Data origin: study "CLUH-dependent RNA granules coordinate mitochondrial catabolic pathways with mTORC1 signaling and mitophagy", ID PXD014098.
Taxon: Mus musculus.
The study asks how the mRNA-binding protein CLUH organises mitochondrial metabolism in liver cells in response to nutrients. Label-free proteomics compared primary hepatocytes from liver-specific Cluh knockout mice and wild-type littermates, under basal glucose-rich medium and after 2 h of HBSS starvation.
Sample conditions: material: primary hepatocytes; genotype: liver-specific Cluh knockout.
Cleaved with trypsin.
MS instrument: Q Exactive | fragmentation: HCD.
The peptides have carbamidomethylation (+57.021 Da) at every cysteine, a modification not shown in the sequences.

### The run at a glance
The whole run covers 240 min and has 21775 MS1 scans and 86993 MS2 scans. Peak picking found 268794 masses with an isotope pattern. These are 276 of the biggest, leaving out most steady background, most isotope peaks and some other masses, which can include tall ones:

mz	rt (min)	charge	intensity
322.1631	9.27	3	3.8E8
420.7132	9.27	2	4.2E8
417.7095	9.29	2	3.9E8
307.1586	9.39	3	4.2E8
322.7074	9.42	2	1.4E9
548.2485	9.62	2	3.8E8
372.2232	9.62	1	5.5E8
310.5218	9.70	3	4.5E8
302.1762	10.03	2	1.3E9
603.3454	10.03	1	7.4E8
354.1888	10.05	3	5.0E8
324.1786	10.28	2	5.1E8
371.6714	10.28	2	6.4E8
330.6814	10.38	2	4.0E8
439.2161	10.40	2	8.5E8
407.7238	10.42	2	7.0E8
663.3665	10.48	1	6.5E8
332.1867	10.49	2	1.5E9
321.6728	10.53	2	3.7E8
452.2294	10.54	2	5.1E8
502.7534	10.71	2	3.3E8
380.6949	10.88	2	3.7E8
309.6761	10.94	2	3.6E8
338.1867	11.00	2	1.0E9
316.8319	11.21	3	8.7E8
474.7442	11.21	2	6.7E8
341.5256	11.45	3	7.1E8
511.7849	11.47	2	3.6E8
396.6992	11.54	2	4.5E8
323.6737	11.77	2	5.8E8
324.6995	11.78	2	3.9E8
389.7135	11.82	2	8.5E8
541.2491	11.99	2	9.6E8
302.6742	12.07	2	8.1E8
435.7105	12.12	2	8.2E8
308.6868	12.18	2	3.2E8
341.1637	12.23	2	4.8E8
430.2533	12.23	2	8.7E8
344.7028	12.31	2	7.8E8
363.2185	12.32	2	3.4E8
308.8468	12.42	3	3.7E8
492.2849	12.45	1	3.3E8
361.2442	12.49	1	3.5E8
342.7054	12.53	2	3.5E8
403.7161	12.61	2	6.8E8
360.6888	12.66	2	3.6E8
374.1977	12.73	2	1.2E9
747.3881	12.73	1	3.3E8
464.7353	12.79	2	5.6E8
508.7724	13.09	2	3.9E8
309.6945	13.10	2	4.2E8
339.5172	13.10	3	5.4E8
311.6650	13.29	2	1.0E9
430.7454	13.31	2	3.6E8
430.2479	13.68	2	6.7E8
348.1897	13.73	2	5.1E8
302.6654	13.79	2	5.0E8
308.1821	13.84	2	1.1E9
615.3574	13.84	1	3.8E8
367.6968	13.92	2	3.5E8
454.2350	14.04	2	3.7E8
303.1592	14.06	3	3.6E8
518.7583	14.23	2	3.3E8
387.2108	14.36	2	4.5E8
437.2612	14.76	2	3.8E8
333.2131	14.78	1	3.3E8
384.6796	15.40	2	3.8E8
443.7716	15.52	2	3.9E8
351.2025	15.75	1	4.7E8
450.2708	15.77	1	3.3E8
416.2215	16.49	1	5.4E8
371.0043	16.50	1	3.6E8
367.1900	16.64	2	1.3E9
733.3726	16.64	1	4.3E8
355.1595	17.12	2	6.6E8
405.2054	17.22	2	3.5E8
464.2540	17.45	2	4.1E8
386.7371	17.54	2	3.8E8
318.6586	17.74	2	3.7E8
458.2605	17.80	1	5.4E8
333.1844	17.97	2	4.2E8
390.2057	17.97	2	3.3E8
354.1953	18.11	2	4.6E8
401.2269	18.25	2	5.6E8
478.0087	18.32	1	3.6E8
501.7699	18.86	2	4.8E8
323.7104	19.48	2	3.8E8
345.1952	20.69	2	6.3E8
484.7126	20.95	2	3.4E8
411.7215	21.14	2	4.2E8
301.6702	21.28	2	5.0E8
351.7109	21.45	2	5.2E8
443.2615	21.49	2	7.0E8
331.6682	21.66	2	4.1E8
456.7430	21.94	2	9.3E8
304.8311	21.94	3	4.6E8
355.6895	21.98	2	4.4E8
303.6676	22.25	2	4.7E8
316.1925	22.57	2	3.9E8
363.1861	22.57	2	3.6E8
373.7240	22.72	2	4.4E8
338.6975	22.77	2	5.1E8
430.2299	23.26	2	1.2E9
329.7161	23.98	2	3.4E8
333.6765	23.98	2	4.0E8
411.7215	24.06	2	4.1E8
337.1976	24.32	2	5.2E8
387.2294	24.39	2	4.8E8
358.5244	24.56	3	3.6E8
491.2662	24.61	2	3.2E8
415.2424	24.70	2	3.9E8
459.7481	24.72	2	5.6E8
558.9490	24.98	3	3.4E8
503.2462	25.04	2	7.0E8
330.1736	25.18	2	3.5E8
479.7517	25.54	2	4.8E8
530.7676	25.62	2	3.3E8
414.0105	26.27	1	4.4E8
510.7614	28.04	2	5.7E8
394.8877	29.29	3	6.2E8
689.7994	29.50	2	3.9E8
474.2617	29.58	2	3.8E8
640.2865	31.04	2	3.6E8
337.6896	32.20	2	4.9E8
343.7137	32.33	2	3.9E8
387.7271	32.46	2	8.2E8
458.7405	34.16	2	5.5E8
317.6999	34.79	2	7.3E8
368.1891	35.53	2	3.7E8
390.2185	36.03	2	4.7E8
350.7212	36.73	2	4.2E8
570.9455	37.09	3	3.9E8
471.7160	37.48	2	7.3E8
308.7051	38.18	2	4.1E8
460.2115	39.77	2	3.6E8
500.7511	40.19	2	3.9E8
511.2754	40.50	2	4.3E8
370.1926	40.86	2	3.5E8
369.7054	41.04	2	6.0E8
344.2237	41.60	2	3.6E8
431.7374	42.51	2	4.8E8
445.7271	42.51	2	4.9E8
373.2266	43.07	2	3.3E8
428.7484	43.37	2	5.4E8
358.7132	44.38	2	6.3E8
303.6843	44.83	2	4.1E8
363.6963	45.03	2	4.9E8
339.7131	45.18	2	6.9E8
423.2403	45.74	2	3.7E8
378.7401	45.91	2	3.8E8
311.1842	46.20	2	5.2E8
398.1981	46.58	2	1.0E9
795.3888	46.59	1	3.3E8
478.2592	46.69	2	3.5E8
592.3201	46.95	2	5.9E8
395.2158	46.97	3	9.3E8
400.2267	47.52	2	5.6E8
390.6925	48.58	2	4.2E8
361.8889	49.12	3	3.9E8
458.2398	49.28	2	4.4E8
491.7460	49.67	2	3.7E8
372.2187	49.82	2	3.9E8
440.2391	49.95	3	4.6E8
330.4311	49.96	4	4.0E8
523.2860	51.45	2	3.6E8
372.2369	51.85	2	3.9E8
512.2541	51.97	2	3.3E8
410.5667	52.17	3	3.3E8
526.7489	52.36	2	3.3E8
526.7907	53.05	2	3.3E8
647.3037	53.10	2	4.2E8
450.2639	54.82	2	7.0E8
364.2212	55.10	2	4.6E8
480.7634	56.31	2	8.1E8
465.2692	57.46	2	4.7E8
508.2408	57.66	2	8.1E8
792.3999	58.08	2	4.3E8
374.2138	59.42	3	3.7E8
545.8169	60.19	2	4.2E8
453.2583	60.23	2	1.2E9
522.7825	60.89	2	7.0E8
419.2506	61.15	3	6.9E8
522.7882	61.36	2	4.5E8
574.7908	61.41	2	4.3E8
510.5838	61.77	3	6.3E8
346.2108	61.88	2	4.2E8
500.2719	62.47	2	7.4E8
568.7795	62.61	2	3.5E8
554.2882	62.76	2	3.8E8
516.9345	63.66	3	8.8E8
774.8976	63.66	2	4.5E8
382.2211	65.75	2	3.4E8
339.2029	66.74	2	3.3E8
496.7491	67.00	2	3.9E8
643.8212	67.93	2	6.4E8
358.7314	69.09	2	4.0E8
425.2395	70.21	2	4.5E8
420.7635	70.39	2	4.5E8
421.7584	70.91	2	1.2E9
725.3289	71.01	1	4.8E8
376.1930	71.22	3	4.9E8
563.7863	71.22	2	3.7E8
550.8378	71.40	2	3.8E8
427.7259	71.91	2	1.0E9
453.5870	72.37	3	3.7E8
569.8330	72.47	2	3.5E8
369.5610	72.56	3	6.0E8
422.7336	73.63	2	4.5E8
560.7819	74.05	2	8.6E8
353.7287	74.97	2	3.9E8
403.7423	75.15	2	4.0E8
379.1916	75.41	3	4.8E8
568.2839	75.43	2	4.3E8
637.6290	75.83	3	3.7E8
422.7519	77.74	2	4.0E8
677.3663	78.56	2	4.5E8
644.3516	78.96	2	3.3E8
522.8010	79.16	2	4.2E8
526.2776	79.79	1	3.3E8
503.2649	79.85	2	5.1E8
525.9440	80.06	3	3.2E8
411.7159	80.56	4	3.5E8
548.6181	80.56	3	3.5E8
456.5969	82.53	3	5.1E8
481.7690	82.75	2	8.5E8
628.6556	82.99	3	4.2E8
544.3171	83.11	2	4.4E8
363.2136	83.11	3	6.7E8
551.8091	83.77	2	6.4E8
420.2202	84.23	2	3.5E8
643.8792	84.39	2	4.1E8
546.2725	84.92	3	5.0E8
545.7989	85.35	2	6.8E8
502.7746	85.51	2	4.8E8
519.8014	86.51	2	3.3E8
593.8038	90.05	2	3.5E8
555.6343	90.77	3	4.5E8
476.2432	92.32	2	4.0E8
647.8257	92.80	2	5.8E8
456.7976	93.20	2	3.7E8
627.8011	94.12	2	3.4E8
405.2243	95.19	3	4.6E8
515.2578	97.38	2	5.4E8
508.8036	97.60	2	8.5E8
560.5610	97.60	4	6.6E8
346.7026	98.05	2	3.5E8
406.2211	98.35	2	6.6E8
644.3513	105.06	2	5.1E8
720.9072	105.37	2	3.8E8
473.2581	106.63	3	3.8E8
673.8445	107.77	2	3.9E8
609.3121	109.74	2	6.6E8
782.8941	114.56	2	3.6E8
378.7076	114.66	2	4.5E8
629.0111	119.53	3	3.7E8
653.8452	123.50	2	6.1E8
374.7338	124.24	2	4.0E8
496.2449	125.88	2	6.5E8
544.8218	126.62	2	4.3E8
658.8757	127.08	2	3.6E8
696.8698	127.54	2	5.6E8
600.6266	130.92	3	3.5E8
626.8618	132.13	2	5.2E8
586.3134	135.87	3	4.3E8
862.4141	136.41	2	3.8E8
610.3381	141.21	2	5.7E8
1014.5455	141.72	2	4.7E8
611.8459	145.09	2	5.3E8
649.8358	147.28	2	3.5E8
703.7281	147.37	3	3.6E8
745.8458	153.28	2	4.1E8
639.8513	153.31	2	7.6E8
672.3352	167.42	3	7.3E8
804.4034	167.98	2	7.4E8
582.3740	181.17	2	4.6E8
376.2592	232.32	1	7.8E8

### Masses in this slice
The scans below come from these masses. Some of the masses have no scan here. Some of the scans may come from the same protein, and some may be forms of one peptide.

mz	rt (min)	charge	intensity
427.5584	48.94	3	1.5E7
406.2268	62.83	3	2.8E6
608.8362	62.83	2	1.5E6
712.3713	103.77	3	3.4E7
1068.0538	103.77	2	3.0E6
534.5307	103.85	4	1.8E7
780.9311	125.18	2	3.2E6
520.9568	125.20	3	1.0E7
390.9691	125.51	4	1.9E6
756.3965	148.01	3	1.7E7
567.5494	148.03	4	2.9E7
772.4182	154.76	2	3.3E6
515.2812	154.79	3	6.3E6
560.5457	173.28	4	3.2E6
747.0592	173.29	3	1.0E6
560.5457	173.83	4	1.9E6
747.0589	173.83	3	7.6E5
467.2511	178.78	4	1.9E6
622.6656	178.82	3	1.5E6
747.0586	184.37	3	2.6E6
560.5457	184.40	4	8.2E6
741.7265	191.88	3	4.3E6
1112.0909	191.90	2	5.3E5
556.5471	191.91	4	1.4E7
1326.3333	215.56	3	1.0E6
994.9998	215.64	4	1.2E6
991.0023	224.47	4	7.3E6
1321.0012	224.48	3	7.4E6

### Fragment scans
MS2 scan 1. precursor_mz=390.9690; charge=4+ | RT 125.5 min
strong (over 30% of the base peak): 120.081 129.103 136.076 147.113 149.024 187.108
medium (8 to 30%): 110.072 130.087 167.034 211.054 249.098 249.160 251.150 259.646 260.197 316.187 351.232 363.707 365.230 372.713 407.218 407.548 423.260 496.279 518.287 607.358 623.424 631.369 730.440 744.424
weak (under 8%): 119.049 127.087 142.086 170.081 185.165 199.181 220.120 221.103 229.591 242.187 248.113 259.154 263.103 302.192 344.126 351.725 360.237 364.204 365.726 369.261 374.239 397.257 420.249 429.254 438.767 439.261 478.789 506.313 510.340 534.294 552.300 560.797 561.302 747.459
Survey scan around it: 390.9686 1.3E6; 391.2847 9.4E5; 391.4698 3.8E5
Matched peaks: [(147.113, "y1"), (260.197, "y2"), (423.260, "y3"), (552.300, "y4"), (747.459, "b6"), (374.239, "b6^2"), (129.103, "y1-H2O"), (130.087, "y1-NH3"), (242.187, "y2-H2O"), (534.294, "y4-H2O"), (248.113, "b2-H2O"), (249.098, "b2-NH3"), (518.287, "b4-NH3"), (259.154, "b4-H2O^2"), (259.646, "b4-NH3^2"), (631.369, "b5-NH3"), (316.187, "b5-NH3^2"), (730.440, "b6-NH3"), (365.230, "b6-H2O^2"), (365.726, "b6-NH3^2"), (438.767, "b7-H2O^2"), (439.261, "b7-NH3^2"), (496.279, "b8-H2O^2"), (560.797, "b9-H2O^2"), (561.302, "b9-NH3^2"), (251.150, "int. HL"), (263.103, "int. FD"), (369.261, "int. RLV"), (110.072, "Imm-H"), (120.081, "Imm-F"), (136.076, "Imm-Y")]
ID: QHLRLVFDEYLK
Assignment confidence: 90%

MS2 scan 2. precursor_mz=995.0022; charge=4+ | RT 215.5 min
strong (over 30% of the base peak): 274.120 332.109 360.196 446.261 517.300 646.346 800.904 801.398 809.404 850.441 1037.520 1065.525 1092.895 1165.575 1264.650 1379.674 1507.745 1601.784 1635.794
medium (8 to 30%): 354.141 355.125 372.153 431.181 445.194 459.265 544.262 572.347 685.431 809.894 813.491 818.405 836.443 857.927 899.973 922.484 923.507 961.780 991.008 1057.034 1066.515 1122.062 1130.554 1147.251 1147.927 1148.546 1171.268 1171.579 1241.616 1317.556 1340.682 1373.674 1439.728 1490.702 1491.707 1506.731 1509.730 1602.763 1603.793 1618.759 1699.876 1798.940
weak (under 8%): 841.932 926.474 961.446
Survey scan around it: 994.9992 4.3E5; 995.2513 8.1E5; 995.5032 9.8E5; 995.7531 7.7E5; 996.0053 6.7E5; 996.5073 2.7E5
Matched peaks: [(446.261, "y4"), (517.300, "y5"), (646.346, "y6"), (809.404, "y7"), (922.484, "y8"), (1037.520, "y9"), (1165.575, "y10"), (1264.650, "y11"), (1379.674, "y12"), (1507.745, "y13"), (1635.794, "y14"), (818.405, "y14^2"), (360.196, "b3"), (459.265, "b4"), (572.347, "b5"), (685.431, "b6"), (813.491, "b7"), (800.904, "b14^2"), (1699.876, "b15"), (850.441, "b15^2"), (1798.940, "b16"), (899.973, "b16^2"), (1065.525, "b19^2"), (1122.062, "b20^2"), (1148.546, "y10-NH3"), (1490.702, "y13-NH3"), (1618.759, "y14-NH3"), (809.894, "y14-NH3^2"), (1130.554, "y20-H2O^2"), (841.932, "b15-NH3^2"), (332.109, "int. SED"), (372.153, "int. QQD"), (431.181, "int. VSED"), (445.194, "int. SEDL"), (1491.707, "y13-NH3 M+1")]
ID: M(ox)LVVLLQGTRENDDVVSEDLVQQDVQDLYEAGELK
Assignment confidence: 99%

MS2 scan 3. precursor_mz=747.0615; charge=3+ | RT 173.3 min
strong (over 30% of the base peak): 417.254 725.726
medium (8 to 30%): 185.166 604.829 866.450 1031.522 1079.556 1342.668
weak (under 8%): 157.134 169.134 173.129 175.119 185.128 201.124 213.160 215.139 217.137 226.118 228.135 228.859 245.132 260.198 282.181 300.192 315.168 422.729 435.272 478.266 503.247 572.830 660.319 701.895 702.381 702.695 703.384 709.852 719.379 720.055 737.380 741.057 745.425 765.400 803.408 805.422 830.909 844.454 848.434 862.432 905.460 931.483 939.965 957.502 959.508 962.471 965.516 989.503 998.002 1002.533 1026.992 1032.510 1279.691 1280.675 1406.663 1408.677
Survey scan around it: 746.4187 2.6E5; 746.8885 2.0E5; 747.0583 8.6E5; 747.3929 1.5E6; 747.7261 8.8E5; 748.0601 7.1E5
Matched peaks: [(175.119, "y1"), (435.272, "y3"), (417.254, "y6^2"), (604.829, "y9^2"), (245.132, "b2"), (803.408, "b7"), (1031.522, "b9"), (1406.663, "b12"), (703.384, "y5-NH3"), (572.830, "y9-CH4SO^2"), (939.965, "y15-NH3^2"), (989.503, "y16-NH3^2"), (1342.668, "b12-CH4SO"), (217.137, "a2"), (725.726, "precursor-CH4SO^3"), (741.057, "precursor-H2O^3")]
ID: IMVSRSELDM(ox)LDIREIFR
Assignment confidence: 90%
Apparently also in the isolation window: VLSINVTATAMMIK, 2+, precursor 746.42. Ions: b2 213.160, y2 260.198, b3 300.192, y7 765.400, y8 866.450, y9 965.516, y10 1079.556

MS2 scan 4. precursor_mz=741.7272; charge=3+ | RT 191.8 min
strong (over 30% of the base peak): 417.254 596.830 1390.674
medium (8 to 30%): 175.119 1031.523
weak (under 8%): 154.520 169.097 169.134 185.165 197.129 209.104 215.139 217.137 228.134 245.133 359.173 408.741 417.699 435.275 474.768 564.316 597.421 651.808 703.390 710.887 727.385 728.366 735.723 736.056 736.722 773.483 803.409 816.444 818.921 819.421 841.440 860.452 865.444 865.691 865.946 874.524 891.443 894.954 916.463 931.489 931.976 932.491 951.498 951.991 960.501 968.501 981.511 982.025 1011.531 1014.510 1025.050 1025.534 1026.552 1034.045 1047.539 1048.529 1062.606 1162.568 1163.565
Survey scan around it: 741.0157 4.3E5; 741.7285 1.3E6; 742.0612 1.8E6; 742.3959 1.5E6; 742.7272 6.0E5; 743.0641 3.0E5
Compared with scan 3, this peptide measures about 16.00 Da lighter. The peaks in common include that scan's b2, b7, b9, y1, y3 and y6^2. Shifted by that mass, divided by the ion's charge: scan 3's b12 to 1390.674, y9^2 to 596.830.
Matched peaks: [(175.119, "y1"), (435.275, "y3"), (564.316, "y4"), (417.254, "y6^2"), (474.768, "y7^2"), (596.830, "y9^2"), (710.887, "y11^2"), (818.921, "y13^2"), (245.133, "b2"), (803.409, "b7"), (1031.523, "b9"), (1162.568, "b10"), (1390.674, "b12"), (894.954, "b15^2"), (951.498, "b16^2"), (703.390, "y5-NH3"), (408.741, "y6-NH3^2"), (931.976, "y15-NH3^2"), (981.511, "y16-NH3^2"), (217.137, "a2"), (735.723, "precursor-H2O^3"), (736.056, "precursor-NH3^3"), (1163.565, "b10 M+1")]
ID: IMVSRSELDMLDIREIFR
Assignment confidence: 99%
Apparently also in the isolation window: GAAVRVDFDTMSTTDLLTALK, 3+, precursor 742.39. Ions: y7 773.483, b8 816.444, y8 874.524, y10 1062.606

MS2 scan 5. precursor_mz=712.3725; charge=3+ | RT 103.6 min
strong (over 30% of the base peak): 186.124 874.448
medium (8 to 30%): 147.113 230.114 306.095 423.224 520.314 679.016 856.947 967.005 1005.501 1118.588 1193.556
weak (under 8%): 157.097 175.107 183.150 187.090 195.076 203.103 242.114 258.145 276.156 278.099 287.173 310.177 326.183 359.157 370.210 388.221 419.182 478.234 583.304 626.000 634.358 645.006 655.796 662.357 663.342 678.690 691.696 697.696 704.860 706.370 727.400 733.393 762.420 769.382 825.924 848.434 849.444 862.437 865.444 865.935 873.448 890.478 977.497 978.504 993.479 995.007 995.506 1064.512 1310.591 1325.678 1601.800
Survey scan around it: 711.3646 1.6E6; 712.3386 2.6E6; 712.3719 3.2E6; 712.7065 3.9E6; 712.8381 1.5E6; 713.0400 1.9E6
Matched peaks: [(147.113, "y1"), (276.156, "y2"), (423.224, "y3"), (704.860, "y13^2"), (769.382, "y14^2"), (825.924, "y15^2"), (874.448, "y16^2"), (626.000, "y17^3"), (967.005, "y18^2"), (645.006, "y18^3"), (678.690, "y19^3"), (203.103, "b2"), (388.221, "b4"), (727.400, "b7"), (856.947, "b17^2"), (995.007, "b19^2"), (258.145, "y2-H2O"), (865.444, "y16-H2O^2"), (865.935, "y16-NH3^2"), (242.114, "b3-H2O"), (370.210, "b4-H2O"), (662.357, "b13-NH3^2"), (848.434, "b17-NH3^2"), (175.107, "a2"), (706.370, "precursor-H2O^3"), (186.124, "int. GK"), (287.173, "int. TGK"), (995.506, "b19^2 M+1")]
ID: TTGKPIEASIRGELSGDFEK
Assignment confidence: 90%

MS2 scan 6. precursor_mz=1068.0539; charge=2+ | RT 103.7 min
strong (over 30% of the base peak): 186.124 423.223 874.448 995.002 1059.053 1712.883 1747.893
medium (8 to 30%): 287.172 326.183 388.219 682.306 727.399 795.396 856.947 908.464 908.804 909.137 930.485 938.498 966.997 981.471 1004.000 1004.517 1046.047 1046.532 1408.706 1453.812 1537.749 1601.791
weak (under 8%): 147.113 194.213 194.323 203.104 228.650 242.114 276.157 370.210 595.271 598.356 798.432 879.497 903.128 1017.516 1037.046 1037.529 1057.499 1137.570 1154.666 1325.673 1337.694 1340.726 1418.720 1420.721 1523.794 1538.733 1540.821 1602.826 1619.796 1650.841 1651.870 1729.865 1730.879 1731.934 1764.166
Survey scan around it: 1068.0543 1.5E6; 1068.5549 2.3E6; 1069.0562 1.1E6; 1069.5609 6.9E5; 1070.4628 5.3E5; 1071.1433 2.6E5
Same neutral mass as scan 5, at another charge and at about the same time. Recurring here: scan 5's b7, b17^2, b19^2, y1, y2, y3, y16^2 and y18^2.
Matched peaks: [(147.113, "y1"), (276.157, "y2"), (423.223, "y3"), (595.271, "y5"), (682.306, "y6"), (795.396, "y7"), (981.471, "y9"), (1137.570, "y10"), (1337.694, "y12"), (1408.706, "y13"), (1537.749, "y14"), (1650.841, "y15"), (1747.893, "y16"), (874.448, "y16^2"), (938.498, "y17^2"), (966.997, "y18^2"), (1017.516, "y19^2"), (203.104, "b2"), (388.219, "b4"), (598.356, "b6"), (727.399, "b7"), (798.432, "b8"), (1154.666, "b11"), (1340.726, "b13"), (1453.812, "b14"), (1540.821, "b15"), (1712.883, "b17"), (856.947, "b17^2"), (930.485, "b18^2"), (995.002, "b19^2"), (1729.865, "y16-H2O"), (1730.879, "y16-NH3"), (242.114, "b3-H2O"), (370.210, "b4-H2O"), (1523.794, "b15-NH3"), (1059.053, "precursor-H2O^2"), (186.124, "int. GK"), (287.172, "int. TGK")]
ID: TTGKPIEASIRGELSGDFEK
Assignment confidence: 99%

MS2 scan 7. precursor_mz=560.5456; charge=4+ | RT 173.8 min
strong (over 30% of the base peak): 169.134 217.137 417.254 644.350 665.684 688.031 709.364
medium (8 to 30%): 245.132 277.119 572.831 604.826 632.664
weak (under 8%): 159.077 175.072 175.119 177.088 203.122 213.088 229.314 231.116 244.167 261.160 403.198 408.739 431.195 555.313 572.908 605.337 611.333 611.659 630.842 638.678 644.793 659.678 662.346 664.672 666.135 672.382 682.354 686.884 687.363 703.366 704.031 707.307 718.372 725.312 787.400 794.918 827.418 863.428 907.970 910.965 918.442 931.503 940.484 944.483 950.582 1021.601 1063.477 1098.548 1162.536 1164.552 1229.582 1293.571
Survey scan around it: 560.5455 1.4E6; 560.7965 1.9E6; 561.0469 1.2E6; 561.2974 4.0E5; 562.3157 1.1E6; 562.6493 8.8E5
Same neutral mass as scan 3, at another charge and at about the same time. The peaks in common include that scan's b2, y1, y6^2 and y9^2.
Matched peaks: [(175.119, "y1"), (417.254, "y6^2"), (604.826, "y9^2"), (662.346, "y10^2"), (632.664, "y15^3"), (665.684, "y16^3"), (709.364, "y17^3"), (245.132, "b2"), (408.739, "y6-NH3^2"), (931.503, "y7-NH3"), (572.831, "y9-CH4SO^2"), (217.137, "a2"), (203.122, "int. MV-CO"), (231.116, "int. MV"), (261.160, "int. IF")]
ID: IMVSRSELDM(ox)LDIREIFR
Assignment confidence: 90%

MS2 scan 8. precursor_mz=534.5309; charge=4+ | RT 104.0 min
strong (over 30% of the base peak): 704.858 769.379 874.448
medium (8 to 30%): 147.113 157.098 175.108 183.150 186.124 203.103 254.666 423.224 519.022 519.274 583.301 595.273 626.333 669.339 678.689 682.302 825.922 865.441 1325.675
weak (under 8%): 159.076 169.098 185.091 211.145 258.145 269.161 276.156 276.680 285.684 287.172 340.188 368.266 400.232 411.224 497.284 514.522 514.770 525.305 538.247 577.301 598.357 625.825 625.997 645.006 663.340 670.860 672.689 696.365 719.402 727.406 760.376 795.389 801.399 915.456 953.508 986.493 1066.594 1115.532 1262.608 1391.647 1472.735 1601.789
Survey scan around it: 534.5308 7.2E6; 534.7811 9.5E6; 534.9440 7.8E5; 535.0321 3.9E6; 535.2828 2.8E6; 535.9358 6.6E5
The same neutral mass as scan 5, in a different charge state and at about the same time. Recurring here: scan 5's y3, y13^2, y14^2, y15^2, y16^2, y17^3, y18^3 and y19^3.
Matched peaks: [(147.113, "y1"), (276.156, "y2"), (423.224, "y3"), (538.247, "y4"), (595.273, "y5"), (682.302, "y6"), (795.389, "y7"), (625.825, "y11^2"), (669.339, "y12^2"), (704.858, "y13^2"), (769.379, "y14^2"), (825.922, "y15^2"), (874.448, "y16^2"), (583.301, "y16^3"), (625.997, "y17^3"), (645.006, "y18^3"), (678.689, "y19^3"), (203.103, "b2"), (598.357, "b6"), (727.406, "b7"), (670.860, "b13^2"), (258.145, "y2-H2O"), (760.376, "y14-H2O^2"), (865.441, "y16-H2O^2"), (185.091, "b2-H2O"), (986.493, "b19-NH3^2"), (175.108, "a2"), (159.076, "int. TG"), (183.150, "int. PI-CO"), (186.124, "int. GK"), (211.145, "int. PI"), (269.161, "int. TGK-H2O"), (287.172, "int. TGK"), (340.188, "int. PIE"), (411.224, "int. PIEA")]
ID: TTGKPIEASIRGELSGDFEK
Assignment confidence: 99%

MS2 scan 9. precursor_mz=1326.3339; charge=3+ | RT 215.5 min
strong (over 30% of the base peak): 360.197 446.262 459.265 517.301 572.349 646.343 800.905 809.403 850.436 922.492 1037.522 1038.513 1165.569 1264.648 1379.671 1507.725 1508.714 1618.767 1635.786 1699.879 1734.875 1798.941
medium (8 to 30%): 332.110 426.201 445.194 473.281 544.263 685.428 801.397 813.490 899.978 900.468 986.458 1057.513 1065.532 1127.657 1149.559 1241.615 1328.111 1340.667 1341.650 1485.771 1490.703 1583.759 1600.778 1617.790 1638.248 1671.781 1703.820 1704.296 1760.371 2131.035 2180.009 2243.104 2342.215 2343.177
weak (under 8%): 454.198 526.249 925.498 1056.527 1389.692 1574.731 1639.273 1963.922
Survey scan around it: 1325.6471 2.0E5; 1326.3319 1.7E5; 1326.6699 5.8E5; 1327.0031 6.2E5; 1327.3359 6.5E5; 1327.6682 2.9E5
Same neutral mass as scan 2, in a different charge state and at about the same time. The peaks in common include that scan's y7, y8, y9, y10, y11, y12, y13 and y14.
Matched peaks: [(446.262, "y4"), (517.301, "y5"), (646.343, "y6"), (809.403, "y7"), (922.492, "y8"), (1037.522, "y9"), (1165.569, "y10"), (1264.648, "y11"), (1379.671, "y12"), (1507.725, "y13"), (1635.786, "y14"), (1734.875, "y15"), (360.197, "b3"), (459.265, "b4"), (572.349, "b5"), (685.428, "b6"), (813.490, "b7"), (1127.657, "b10"), (1485.771, "b13"), (1600.778, "b14"), (800.905, "b14^2"), (1699.879, "b15"), (850.436, "b15^2"), (1798.941, "b16"), (899.978, "b16^2"), (1065.532, "b19^2"), (2243.104, "b20"), (2342.215, "b21"), (1490.703, "y13-NH3"), (1617.790, "y14-H2O"), (1618.767, "y14-NH3"), (1638.248, "y29-NH3^2"), (1583.759, "b14-NH3"), (1056.527, "b19-H2O^2"), (332.110, "int. SED"), (445.194, "int. SEDL")]
ID: M(ox)LVVLLQGTRENDDVVSEDLVQQDVQDLYEAGELK
Assignment confidence: 99%

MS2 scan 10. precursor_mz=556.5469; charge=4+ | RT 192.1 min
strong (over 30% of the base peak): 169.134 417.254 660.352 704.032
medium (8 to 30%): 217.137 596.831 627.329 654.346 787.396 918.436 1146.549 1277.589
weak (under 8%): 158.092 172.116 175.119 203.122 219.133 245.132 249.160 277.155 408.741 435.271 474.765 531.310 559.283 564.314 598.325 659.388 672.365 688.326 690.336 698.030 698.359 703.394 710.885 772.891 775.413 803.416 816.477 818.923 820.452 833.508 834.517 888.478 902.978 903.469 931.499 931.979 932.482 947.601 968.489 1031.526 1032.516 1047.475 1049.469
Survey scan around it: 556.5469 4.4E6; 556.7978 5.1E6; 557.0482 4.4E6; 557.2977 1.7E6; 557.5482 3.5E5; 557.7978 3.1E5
The same neutral mass as scan 4, at another charge and at about the same time. The peaks in common include that scan's y1, y3, y4, y6^2, y7^2, y9^2, y11^2 and y13^2.
Matched peaks: [(175.119, "y1"), (435.271, "y3"), (564.314, "y4"), (833.508, "y6"), (417.254, "y6^2"), (474.765, "y7^2"), (531.310, "y8^2"), (596.831, "y9^2"), (654.346, "y10^2"), (710.885, "y11^2"), (775.413, "y12^2"), (818.923, "y13^2"), (598.325, "y14^3"), (627.329, "y15^3"), (660.352, "y16^3"), (704.032, "y17^3"), (245.132, "b2"), (803.416, "b7"), (1031.526, "b9"), (158.092, "y1-NH3"), (703.394, "y5-NH3"), (816.477, "y6-NH3"), (408.741, "y6-NH3^2"), (931.499, "y7-NH3"), (931.979, "y15-NH3^2"), (217.137, "a2"), (932.482, "y15-NH3^2 M+1")]
ID: IMVSRSELDMLDIREIFR
Assignment confidence: 99%

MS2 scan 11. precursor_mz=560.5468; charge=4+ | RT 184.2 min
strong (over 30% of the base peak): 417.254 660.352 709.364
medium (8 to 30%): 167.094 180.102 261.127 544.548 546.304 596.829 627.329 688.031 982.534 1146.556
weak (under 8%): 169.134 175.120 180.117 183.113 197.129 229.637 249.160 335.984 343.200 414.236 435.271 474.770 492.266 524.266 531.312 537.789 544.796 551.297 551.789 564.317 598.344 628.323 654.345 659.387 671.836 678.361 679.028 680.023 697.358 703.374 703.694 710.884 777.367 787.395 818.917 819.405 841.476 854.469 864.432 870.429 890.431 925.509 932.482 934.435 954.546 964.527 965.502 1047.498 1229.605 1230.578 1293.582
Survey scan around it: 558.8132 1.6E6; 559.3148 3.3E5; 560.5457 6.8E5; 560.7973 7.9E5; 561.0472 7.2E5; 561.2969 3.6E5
The same neutral mass as scan 3, at another charge, but 11 min later. A modification may sit on another residue here, which would move the fragments between the two sites. Shared peaks include that scan's y1, y3 and y6^2.
Matched peaks: [(175.120, "y1"), (435.271, "y3"), (564.317, "y4"), (417.254, "y6^2"), (474.770, "y7^2"), (531.312, "y8^2"), (596.829, "y9^2"), (654.345, "y10^2"), (710.884, "y11^2"), (818.917, "y13^2"), (627.329, "y15^3"), (660.352, "y16^3"), (709.364, "y17^3"), (261.127, "b2"), (819.405, "b7"), (932.482, "b8"), (524.266, "b9^2"), (546.304, "y4-H2O"), (197.129, "b2-CH4SO"), (544.548, "precursor-CH4SO^4"), (544.796, "precursor-CH4SO^4 M+1")]
ID: IM(ox)VSRSELDMLDIREIFR
Assignment confidence: 99%

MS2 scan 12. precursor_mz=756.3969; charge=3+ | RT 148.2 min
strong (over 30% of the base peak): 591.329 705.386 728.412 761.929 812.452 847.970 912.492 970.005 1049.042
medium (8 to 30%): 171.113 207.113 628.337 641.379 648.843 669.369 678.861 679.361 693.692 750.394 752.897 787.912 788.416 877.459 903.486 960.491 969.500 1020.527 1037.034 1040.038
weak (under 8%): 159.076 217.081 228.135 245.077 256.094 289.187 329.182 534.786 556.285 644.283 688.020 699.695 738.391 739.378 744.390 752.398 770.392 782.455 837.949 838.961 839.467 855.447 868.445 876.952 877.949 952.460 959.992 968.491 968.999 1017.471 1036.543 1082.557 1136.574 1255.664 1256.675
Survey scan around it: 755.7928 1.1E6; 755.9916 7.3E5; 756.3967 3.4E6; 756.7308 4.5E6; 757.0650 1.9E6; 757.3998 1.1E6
Matched peaks: [(868.445, "y7"), (969.500, "y8"), (534.786, "y9^2"), (591.329, "y10^2"), (648.843, "y11^2"), (705.386, "y12^2"), (761.929, "y13^2"), (812.452, "y14^2"), (847.970, "y15^2"), (912.492, "y16^2"), (970.005, "y17^2"), (1020.527, "y18^2"), (1049.042, "y19^2"), (699.695, "y19^3"), (171.113, "b2"), (228.135, "b3"), (329.182, "b4"), (838.961, "y15-H2O^2"), (903.486, "y16-H2O^2"), (1040.038, "y19-H2O^2"), (837.949, "b16-H2O^2"), (750.394, "precursor-H2O^3"), (159.076, "int. GT"), (217.081, "int. TD"), (245.077, "int. DE"), (839.467, "y15-H2O^2 M+1")]
ID: GIGTDEATIIDIVTHRSNAQR
Assignment confidence: 99%

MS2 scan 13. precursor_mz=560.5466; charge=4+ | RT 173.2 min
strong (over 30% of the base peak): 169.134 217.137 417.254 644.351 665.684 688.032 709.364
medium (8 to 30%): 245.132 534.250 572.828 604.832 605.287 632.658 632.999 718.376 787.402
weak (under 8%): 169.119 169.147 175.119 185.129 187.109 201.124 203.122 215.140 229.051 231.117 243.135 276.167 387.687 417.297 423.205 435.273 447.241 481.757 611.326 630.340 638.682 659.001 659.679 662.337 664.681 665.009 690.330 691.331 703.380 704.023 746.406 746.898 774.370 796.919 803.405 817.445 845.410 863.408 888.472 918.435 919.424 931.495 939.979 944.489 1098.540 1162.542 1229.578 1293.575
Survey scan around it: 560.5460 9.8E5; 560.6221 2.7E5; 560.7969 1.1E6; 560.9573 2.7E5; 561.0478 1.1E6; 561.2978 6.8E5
Same precursor as scan 11, but 11 min earlier. A modification may sit on another residue here, which would move the fragments between the two sites. Recurring here: scan 11's y1, y3, y6^2 and y17^3.
Matched peaks: [(175.119, "y1"), (435.273, "y3"), (417.254, "y6^2"), (604.832, "y9^2"), (662.337, "y10^2"), (632.658, "y15^3"), (665.684, "y16^3"), (709.364, "y17^3"), (245.132, "b2"), (803.405, "b7"), (931.495, "y7-NH3"), (572.828, "y9-CH4SO^2"), (630.340, "y10-CH4SO^2"), (939.979, "y15-NH3^2"), (217.137, "a2"), (187.109, "int. VS"), (203.122, "int. MV-CO"), (215.140, "int. EL-CO"), (231.117, "int. MV"), (243.135, "int. EL"), (632.999, "y15^3 M+1")]
ID: IMVSRSELDM(ox)LDIREIFR
Assignment confidence: 99%

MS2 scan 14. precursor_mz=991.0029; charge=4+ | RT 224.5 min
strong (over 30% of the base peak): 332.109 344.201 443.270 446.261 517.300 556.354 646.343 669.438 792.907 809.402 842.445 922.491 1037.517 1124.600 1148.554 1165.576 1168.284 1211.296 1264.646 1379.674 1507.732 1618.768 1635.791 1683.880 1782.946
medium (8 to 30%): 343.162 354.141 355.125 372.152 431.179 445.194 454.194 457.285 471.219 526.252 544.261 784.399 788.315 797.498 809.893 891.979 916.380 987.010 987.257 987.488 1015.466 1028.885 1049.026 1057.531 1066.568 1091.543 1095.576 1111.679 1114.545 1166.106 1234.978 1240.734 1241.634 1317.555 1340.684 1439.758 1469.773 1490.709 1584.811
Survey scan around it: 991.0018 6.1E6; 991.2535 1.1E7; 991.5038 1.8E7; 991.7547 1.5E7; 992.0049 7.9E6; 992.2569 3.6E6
Against scan 2, this peptide measures about 16.00 Da lighter. The peaks in common include that scan's y7, y8, y9, y10, y11, y12, y13 and y14. Shifted by that mass: that scan's b3 to 344.201, b4 to 443.270, b5 to 556.354, b6 to 669.438, b7 to 797.498.
Matched peaks: [(446.261, "y4"), (517.300, "y5"), (646.343, "y6"), (809.402, "y7"), (922.491, "y8"), (1037.517, "y9"), (1165.576, "y10"), (1264.646, "y11"), (1379.674, "y12"), (1507.732, "y13"), (1635.791, "y14"), (344.201, "b3"), (443.270, "b4"), (556.354, "b5"), (669.438, "b6"), (797.498, "b7"), (1111.679, "b10"), (1469.773, "b13"), (1584.811, "b14"), (792.907, "b14^2"), (1683.880, "b15"), (842.445, "b15^2"), (1782.946, "b16"), (891.979, "b16^2"), (1057.531, "b19^2"), (1148.554, "y10-NH3"), (1490.709, "y13-NH3"), (1618.768, "y14-NH3"), (809.893, "y14-NH3^2"), (784.399, "b14-NH3^2"), (332.109, "int. SED"), (343.162, "int. QDV"), (372.152, "int. QQD"), (431.179, "int. VSED"), (445.194, "int. SEDL"), (471.219, "int. VQQD")]
ID: MLVVLLQGTRENDDVVSEDLVQQDVQDLYEAGELK
Assignment confidence: 99%

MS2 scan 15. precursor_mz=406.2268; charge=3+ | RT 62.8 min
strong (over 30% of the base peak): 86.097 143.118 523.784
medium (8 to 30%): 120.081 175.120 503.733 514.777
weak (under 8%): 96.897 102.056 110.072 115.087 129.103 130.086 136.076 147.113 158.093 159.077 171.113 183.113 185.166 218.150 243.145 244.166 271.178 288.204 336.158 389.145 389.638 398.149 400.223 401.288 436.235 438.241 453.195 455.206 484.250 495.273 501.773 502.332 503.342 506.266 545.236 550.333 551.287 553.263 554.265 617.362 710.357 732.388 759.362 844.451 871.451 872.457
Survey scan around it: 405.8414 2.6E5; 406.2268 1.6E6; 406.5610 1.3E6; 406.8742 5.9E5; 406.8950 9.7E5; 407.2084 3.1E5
Matched peaks: [(175.120, "y1"), (288.204, "y2"), (401.288, "y3"), (502.332, "y4"), (617.362, "y5"), (732.388, "y6"), (495.273, "y8^2"), (523.784, "y9^2"), (171.113, "b2"), (243.145, "b5^2"), (158.093, "y1-NH3"), (271.178, "y2-NH3"), (436.235, "y7-NH3^2"), (514.777, "y9-H2O^2"), (143.118, "a2"), (400.223, "precursor-H2O^3"), (159.077, "int. GT"), (86.097, "Imm-L/I")]
ID: GLGTRDN(deam)TLIR
Assignment confidence: 99%

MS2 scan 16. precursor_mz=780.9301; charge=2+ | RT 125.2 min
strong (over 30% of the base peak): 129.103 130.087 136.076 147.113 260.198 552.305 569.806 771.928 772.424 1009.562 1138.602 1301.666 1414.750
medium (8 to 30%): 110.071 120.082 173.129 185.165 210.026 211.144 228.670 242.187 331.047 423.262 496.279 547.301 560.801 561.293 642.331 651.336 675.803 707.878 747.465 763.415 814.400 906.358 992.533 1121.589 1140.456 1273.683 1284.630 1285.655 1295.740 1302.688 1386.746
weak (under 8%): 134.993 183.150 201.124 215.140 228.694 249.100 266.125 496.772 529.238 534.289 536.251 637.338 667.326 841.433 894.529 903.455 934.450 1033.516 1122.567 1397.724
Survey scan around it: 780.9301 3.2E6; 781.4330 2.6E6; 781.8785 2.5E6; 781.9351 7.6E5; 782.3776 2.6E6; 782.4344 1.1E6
The same neutral mass as scan 1, in a different charge state and at about the same time. Recurring here: scan 1's b6, y1, y2, y3 and y4.
Matched peaks: [(147.113, "y1"), (260.198, "y2"), (423.262, "y3"), (552.305, "y4"), (667.326, "y5"), (814.400, "y6"), (1295.740, "y10"), (266.125, "b2"), (747.465, "b6"), (894.529, "b7"), (1009.562, "b8"), (1138.602, "b9"), (569.806, "b9^2"), (1301.666, "b10"), (651.336, "b10^2"), (1414.750, "b11"), (707.878, "b11^2"), (129.103, "y1-H2O"), (130.087, "y1-NH3"), (242.187, "y2-H2O"), (534.289, "y4-H2O"), (249.100, "b2-NH3"), (992.533, "b8-NH3"), (496.279, "b8-H2O^2"), (496.772, "b8-NH3^2"), (560.801, "b9-H2O^2"), (561.293, "b9-NH3^2"), (1284.630, "b10-NH3"), (642.331, "b10-H2O^2"), (1397.724, "b11-NH3"), (771.928, "precursor-H2O^2"), (772.424, "precursor-NH3^2"), (110.071, "Imm-H"), (120.082, "Imm-F"), (136.076, "Imm-Y")]
ID: QHLRLVFDEYLK
Assignment confidence: 99%

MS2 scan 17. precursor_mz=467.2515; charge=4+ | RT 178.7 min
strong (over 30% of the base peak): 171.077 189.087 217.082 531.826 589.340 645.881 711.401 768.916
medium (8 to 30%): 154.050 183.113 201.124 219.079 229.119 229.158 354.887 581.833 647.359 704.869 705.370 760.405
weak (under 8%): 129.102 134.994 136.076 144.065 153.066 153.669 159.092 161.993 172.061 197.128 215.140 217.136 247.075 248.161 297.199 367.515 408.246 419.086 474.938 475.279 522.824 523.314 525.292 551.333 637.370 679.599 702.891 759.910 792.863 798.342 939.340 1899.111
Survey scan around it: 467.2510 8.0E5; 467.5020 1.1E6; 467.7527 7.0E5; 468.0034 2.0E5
Matched peaks: [(248.161, "y2"), (551.333, "y4"), (475.279, "y7^2"), (531.826, "y8^2"), (354.887, "y8^3"), (589.340, "y9^2"), (645.881, "y10^2"), (711.401, "y11^2"), (768.916, "y12^2"), (217.082, "b2"), (129.102, "y1-H2O"), (522.824, "y8-H2O^2"), (523.314, "y8-NH3^2"), (637.370, "y10-NH3^2"), (702.891, "y11-NH3^2"), (759.910, "y12-H2O^2"), (760.405, "y12-NH3^2"), (189.087, "a2"), (201.124, "int. LD-CO"), (219.079, "int. DM-CO"), (229.119, "int. LD"), (247.075, "int. DM")]
ID: SELDMLDIREIFRTK
Assignment confidence: 99%

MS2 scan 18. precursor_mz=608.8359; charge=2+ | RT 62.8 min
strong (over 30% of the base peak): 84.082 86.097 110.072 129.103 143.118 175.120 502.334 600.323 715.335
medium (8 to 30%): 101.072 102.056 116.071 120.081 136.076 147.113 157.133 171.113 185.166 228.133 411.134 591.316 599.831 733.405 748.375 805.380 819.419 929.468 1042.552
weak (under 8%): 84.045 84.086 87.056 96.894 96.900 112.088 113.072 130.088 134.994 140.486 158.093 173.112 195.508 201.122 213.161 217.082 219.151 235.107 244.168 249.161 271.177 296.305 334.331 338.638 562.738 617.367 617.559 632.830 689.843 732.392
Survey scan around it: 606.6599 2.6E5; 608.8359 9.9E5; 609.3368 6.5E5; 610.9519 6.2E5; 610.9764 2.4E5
Same neutral mass as scan 15, at another charge and at about the same time. Shared peaks include scan 15's b2, y1, y4, y5 and y6.
Matched peaks: [(175.120, "y1"), (502.334, "y4"), (617.367, "y5"), (732.392, "y6"), (171.113, "b2"), (228.133, "b3"), (715.335, "b7"), (929.468, "b9"), (1042.552, "b10"), (158.093, "y1-NH3"), (271.177, "y2-NH3"), (143.118, "a2"), (599.831, "precursor-H2O^2"), (600.323, "precursor-NH3^2"), (217.082, "int. N(deam)T"), (86.097, "Imm-L/I"), (112.088, "Imm-R-NH3")]
ID: GLGTRDN(deam)TLIR
Assignment confidence: 99%

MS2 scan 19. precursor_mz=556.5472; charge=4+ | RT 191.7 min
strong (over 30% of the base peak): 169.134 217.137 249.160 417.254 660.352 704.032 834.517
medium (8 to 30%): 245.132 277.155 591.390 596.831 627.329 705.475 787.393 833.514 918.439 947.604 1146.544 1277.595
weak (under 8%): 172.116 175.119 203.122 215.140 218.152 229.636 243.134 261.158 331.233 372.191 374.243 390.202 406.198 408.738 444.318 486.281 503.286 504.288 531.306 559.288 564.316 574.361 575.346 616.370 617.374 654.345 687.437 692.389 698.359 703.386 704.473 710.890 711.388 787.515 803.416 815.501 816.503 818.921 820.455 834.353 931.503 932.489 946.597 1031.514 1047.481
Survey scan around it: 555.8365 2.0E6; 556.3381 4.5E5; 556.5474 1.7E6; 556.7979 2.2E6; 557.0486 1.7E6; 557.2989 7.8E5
The same neutral mass as scan 4, at another charge and at about the same time. Recurring here: that scan's b7, b9, y1, y4, y6^2, y9^2, y11^2 and y13^2.
Matched peaks: [(175.119, "y1"), (564.316, "y4"), (417.254, "y6^2"), (531.306, "y8^2"), (596.831, "y9^2"), (654.345, "y10^2"), (710.890, "y11^2"), (818.921, "y13^2"), (627.329, "y15^3"), (660.352, "y16^3"), (704.032, "y17^3"), (245.132, "b2"), (803.416, "b7"), (1031.514, "b9"), (703.386, "y5-NH3"), (408.738, "y6-NH3^2"), (931.503, "y7-NH3"), (217.137, "a2"), (215.140, "int. EL-CO"), (243.134, "int. EL"), (261.158, "int. IF"), (372.191, "int. EIF-H2O"), (390.202, "int. EIF")]
ID: IMVSRSELDMLDIREIFR
Assignment confidence: 99%
Apparently also in the isolation window: YLELFLLAK, 2+, precursor 555.33. Ions: y2 218.152, b2 277.155, y3 331.233, b3 406.198, y4 444.318, y5 591.390, y6 704.473, y7 833.514, y8 946.597

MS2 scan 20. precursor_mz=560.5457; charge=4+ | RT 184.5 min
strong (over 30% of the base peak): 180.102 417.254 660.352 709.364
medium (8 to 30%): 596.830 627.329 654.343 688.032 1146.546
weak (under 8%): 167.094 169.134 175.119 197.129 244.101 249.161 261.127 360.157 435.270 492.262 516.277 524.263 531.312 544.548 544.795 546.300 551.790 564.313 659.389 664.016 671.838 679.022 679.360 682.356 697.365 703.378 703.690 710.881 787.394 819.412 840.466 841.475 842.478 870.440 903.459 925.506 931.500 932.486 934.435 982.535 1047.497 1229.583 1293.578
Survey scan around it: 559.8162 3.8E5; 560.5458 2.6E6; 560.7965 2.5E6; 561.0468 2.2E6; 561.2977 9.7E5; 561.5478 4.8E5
The same precursor as scan 7, but 11 min later. A modification may sit on another residue here, which would move the fragments between the two sites. Recurring here: scan 7's y1, y6^2 and y17^3.
Matched peaks: [(175.119, "y1"), (435.270, "y3"), (564.313, "y4"), (417.254, "y6^2"), (531.312, "y8^2"), (596.830, "y9^2"), (654.343, "y10^2"), (710.881, "y11^2"), (627.329, "y15^3"), (660.352, "y16^3"), (709.364, "y17^3"), (261.127, "b2"), (819.412, "b7"), (932.486, "b8"), (524.263, "b9^2"), (546.300, "y4-H2O"), (931.500, "y7-NH3"), (197.129, "b2-CH4SO"), (544.548, "precursor-CH4SO^4"), (360.157, "int. LDM"), (544.795, "precursor-CH4SO^4 M+1")]
ID: IM(ox)VSRSELDMLDIREIFR
Assignment confidence: 99%

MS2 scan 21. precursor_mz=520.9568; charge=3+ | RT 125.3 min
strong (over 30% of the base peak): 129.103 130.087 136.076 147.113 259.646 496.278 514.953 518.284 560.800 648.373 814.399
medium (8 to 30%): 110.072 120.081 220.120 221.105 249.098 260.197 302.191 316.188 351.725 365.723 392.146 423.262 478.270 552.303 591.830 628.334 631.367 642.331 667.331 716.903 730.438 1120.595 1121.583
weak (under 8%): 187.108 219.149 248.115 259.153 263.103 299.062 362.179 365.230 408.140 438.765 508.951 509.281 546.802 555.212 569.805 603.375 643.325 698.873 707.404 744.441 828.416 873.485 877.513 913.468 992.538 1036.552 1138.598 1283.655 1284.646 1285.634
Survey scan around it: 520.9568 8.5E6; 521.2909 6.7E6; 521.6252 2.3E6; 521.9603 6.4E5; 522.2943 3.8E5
The same neutral mass as scan 1, in a different charge state and at about the same time. Shared peaks include scan 1's y1, y2, y3 and y4.
Matched peaks: [(147.113, "y1"), (260.197, "y2"), (423.262, "y3"), (552.303, "y4"), (667.331, "y5"), (814.399, "y6"), (913.468, "y7"), (591.830, "y9^2"), (648.373, "y10^2"), (716.903, "y11^2"), (478.270, "y11^3"), (1138.598, "b9"), (569.805, "b9^2"), (129.103, "y1-H2O"), (130.087, "y1-NH3"), (248.115, "b2-H2O"), (249.098, "b2-NH3"), (362.179, "b3-NH3"), (518.284, "b4-NH3"), (259.153, "b4-H2O^2"), (259.646, "b4-NH3^2"), (631.367, "b5-NH3"), (316.188, "b5-NH3^2"), (730.438, "b6-NH3"), (365.230, "b6-H2O^2"), (365.723, "b6-NH3^2"), (877.513, "b7-NH3"), (438.765, "b7-H2O^2"), (992.538, "b8-NH3"), (496.278, "b8-H2O^2"), (1120.595, "b9-H2O"), (1121.583, "b9-NH3"), (560.800, "b9-H2O^2"), (1283.655, "b10-H2O"), (1284.646, "b10-NH3"), (642.331, "b10-H2O^2"), (698.873, "b11-H2O^2"), (514.953, "precursor-H2O^3"), (263.103, "int. FD"), (392.146, "int. FDE"), (408.140, "int. DEY"), (555.212, "int. FDEY"), (110.072, "Imm-H"), (120.081, "Imm-F"), (136.076, "Imm-Y")]
ID: QHLRLVFDEYLK
Assignment confidence: 99%

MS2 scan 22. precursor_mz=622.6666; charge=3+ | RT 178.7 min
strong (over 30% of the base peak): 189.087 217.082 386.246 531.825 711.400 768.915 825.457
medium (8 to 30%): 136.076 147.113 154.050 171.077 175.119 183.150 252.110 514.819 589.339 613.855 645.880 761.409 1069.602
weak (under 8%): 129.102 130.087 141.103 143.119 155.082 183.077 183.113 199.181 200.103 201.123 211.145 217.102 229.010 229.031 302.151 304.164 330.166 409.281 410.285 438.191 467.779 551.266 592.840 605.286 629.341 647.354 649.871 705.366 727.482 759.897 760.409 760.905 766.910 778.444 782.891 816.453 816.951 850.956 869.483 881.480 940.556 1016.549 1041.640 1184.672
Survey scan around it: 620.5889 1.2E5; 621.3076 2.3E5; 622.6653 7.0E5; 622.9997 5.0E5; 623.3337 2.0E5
The same neutral mass as scan 17, at another charge and at about the same time. The peaks in common include that scan's b2, y8^2, y9^2, y10^2, y11^2 and y12^2.
Matched peaks: [(147.113, "y1"), (531.825, "y8^2"), (589.339, "y9^2"), (645.880, "y10^2"), (711.400, "y11^2"), (768.915, "y12^2"), (825.457, "y13^2"), (217.082, "b2"), (330.166, "b3"), (129.102, "y1-H2O"), (130.087, "y1-NH3"), (816.453, "y13-H2O^2"), (816.951, "y13-NH3^2"), (189.087, "a2")]
ID: SELDMLDIREIFRTK
Assignment confidence: 99%

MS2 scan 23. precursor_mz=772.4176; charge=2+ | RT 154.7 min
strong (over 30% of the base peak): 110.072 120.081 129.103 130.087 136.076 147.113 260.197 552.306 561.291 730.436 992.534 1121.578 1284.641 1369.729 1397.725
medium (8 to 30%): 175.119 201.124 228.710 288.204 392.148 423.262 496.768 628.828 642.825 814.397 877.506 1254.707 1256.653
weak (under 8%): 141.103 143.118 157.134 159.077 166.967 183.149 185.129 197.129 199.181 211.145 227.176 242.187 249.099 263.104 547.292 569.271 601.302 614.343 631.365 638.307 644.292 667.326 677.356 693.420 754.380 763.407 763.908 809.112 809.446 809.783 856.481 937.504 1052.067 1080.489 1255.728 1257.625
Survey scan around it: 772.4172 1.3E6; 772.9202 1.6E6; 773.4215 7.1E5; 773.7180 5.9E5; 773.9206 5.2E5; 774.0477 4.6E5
Relative to scan 16, the neutral mass is about 17.03 Da lighter. The peaks in common include that scan's y1, y2, y3, y4, y5 and y6. Moved by the same mass: that scan's b2 to 249.099, b6 to 730.436, b7 to 877.506, b8 to 992.534, b9 to 1121.578.
Matched peaks: [(147.113, "y1"), (260.197, "y2"), (423.262, "y3"), (552.306, "y4"), (667.326, "y5"), (814.397, "y6"), (249.099, "b2"), (631.365, "b5"), (730.436, "b6"), (877.506, "b7"), (992.534, "b8"), (496.768, "b8^2"), (1121.578, "b9"), (561.291, "b9^2"), (1284.641, "b10"), (642.825, "b10^2"), (1397.725, "b11"), (129.103, "y1-H2O"), (130.087, "y1-NH3"), (242.187, "y2-H2O"), (614.343, "b5-NH3"), (1256.653, "a10"), (1369.729, "a11"), (763.407, "precursor-H2O^2"), (763.908, "precursor-NH3^2"), (263.104, "int. FD"), (392.148, "int. FDE"), (110.072, "Imm-H"), (120.081, "Imm-F"), (136.076, "Imm-Y")]
ID: (pyro)-QHLRLVFDEYLK
Assignment confidence: 99%

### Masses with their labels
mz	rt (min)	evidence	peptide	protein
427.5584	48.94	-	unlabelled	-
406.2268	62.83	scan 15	GLGTRDN(deam)TLIR	Anxa6
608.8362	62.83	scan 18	GLGTRDN(deam)TLIR	Anxa6
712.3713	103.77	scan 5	TTGKPIEASIRGELSGDFEK	Anxa6
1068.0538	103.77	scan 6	TTGKPIEASIRGELSGDFEK	Anxa6
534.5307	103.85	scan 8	TTGKPIEASIRGELSGDFEK	Anxa6
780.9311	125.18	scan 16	QHLRLVFDEYLK	Anxa6
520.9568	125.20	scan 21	QHLRLVFDEYLK	Anxa6
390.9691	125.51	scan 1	QHLRLVFDEYLK	Anxa6
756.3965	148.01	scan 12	GIGTDEATIIDIVTHRSNAQR	Anxa6
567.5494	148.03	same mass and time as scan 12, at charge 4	GIGTDEATIIDIVTHRSNAQR	Anxa6
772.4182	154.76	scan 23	(pyro)-QHLRLVFDEYLK	Anxa6
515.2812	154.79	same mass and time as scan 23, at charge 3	(pyro)-QHLRLVFDEYLK	Anxa6
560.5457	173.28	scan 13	IMVSRSELDM(ox)LDIREIFR	Anxa6
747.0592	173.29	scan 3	IMVSRSELDM(ox)LDIREIFR	Anxa6
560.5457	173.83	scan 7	IMVSRSELDM(ox)LDIREIFR	Anxa6
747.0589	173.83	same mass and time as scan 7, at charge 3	IMVSRSELDM(ox)LDIREIFR	Anxa6
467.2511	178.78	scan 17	SELDMLDIREIFRTK	Anxa6
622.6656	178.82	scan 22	SELDMLDIREIFRTK	Anxa6
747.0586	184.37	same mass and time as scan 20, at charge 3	IM(ox)VSRSELDMLDIREIFR	Anxa6
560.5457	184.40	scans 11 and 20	IM(ox)VSRSELDMLDIREIFR	Anxa6
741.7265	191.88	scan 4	IMVSRSELDMLDIREIFR	Anxa6
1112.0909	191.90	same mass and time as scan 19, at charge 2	IMVSRSELDMLDIREIFR	Anxa6
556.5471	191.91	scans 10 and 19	IMVSRSELDMLDIREIFR	Anxa6
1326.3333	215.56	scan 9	M(ox)LVVLLQGTRENDDVVSEDLVQQDVQDLYEAGELK	Anxa6
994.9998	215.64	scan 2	M(ox)LVVLLQGTRENDDVVSEDLVQQDVQDLYEAGELK	Anxa6
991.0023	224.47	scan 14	MLVVLLQGTRENDDVVSEDLVQQDVQDLYEAGELK	Anxa6
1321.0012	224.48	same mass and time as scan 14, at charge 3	MLVVLLQGTRENDDVVSEDLVQQDVQDLYEAGELK	Anxa6

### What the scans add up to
- Scans 1, 2, 3, 4, 5, 6, 7, 8, 9, 10, 11, 12, 13, 14, 15, 16, 17, 18, 19, 20, 21, 22 and 23: 7 peptides of Annexin A6 (Anxa6, P14824). These scans cover residues 157-191, 209-240, 266-296 and 378-398 of its 673 residues.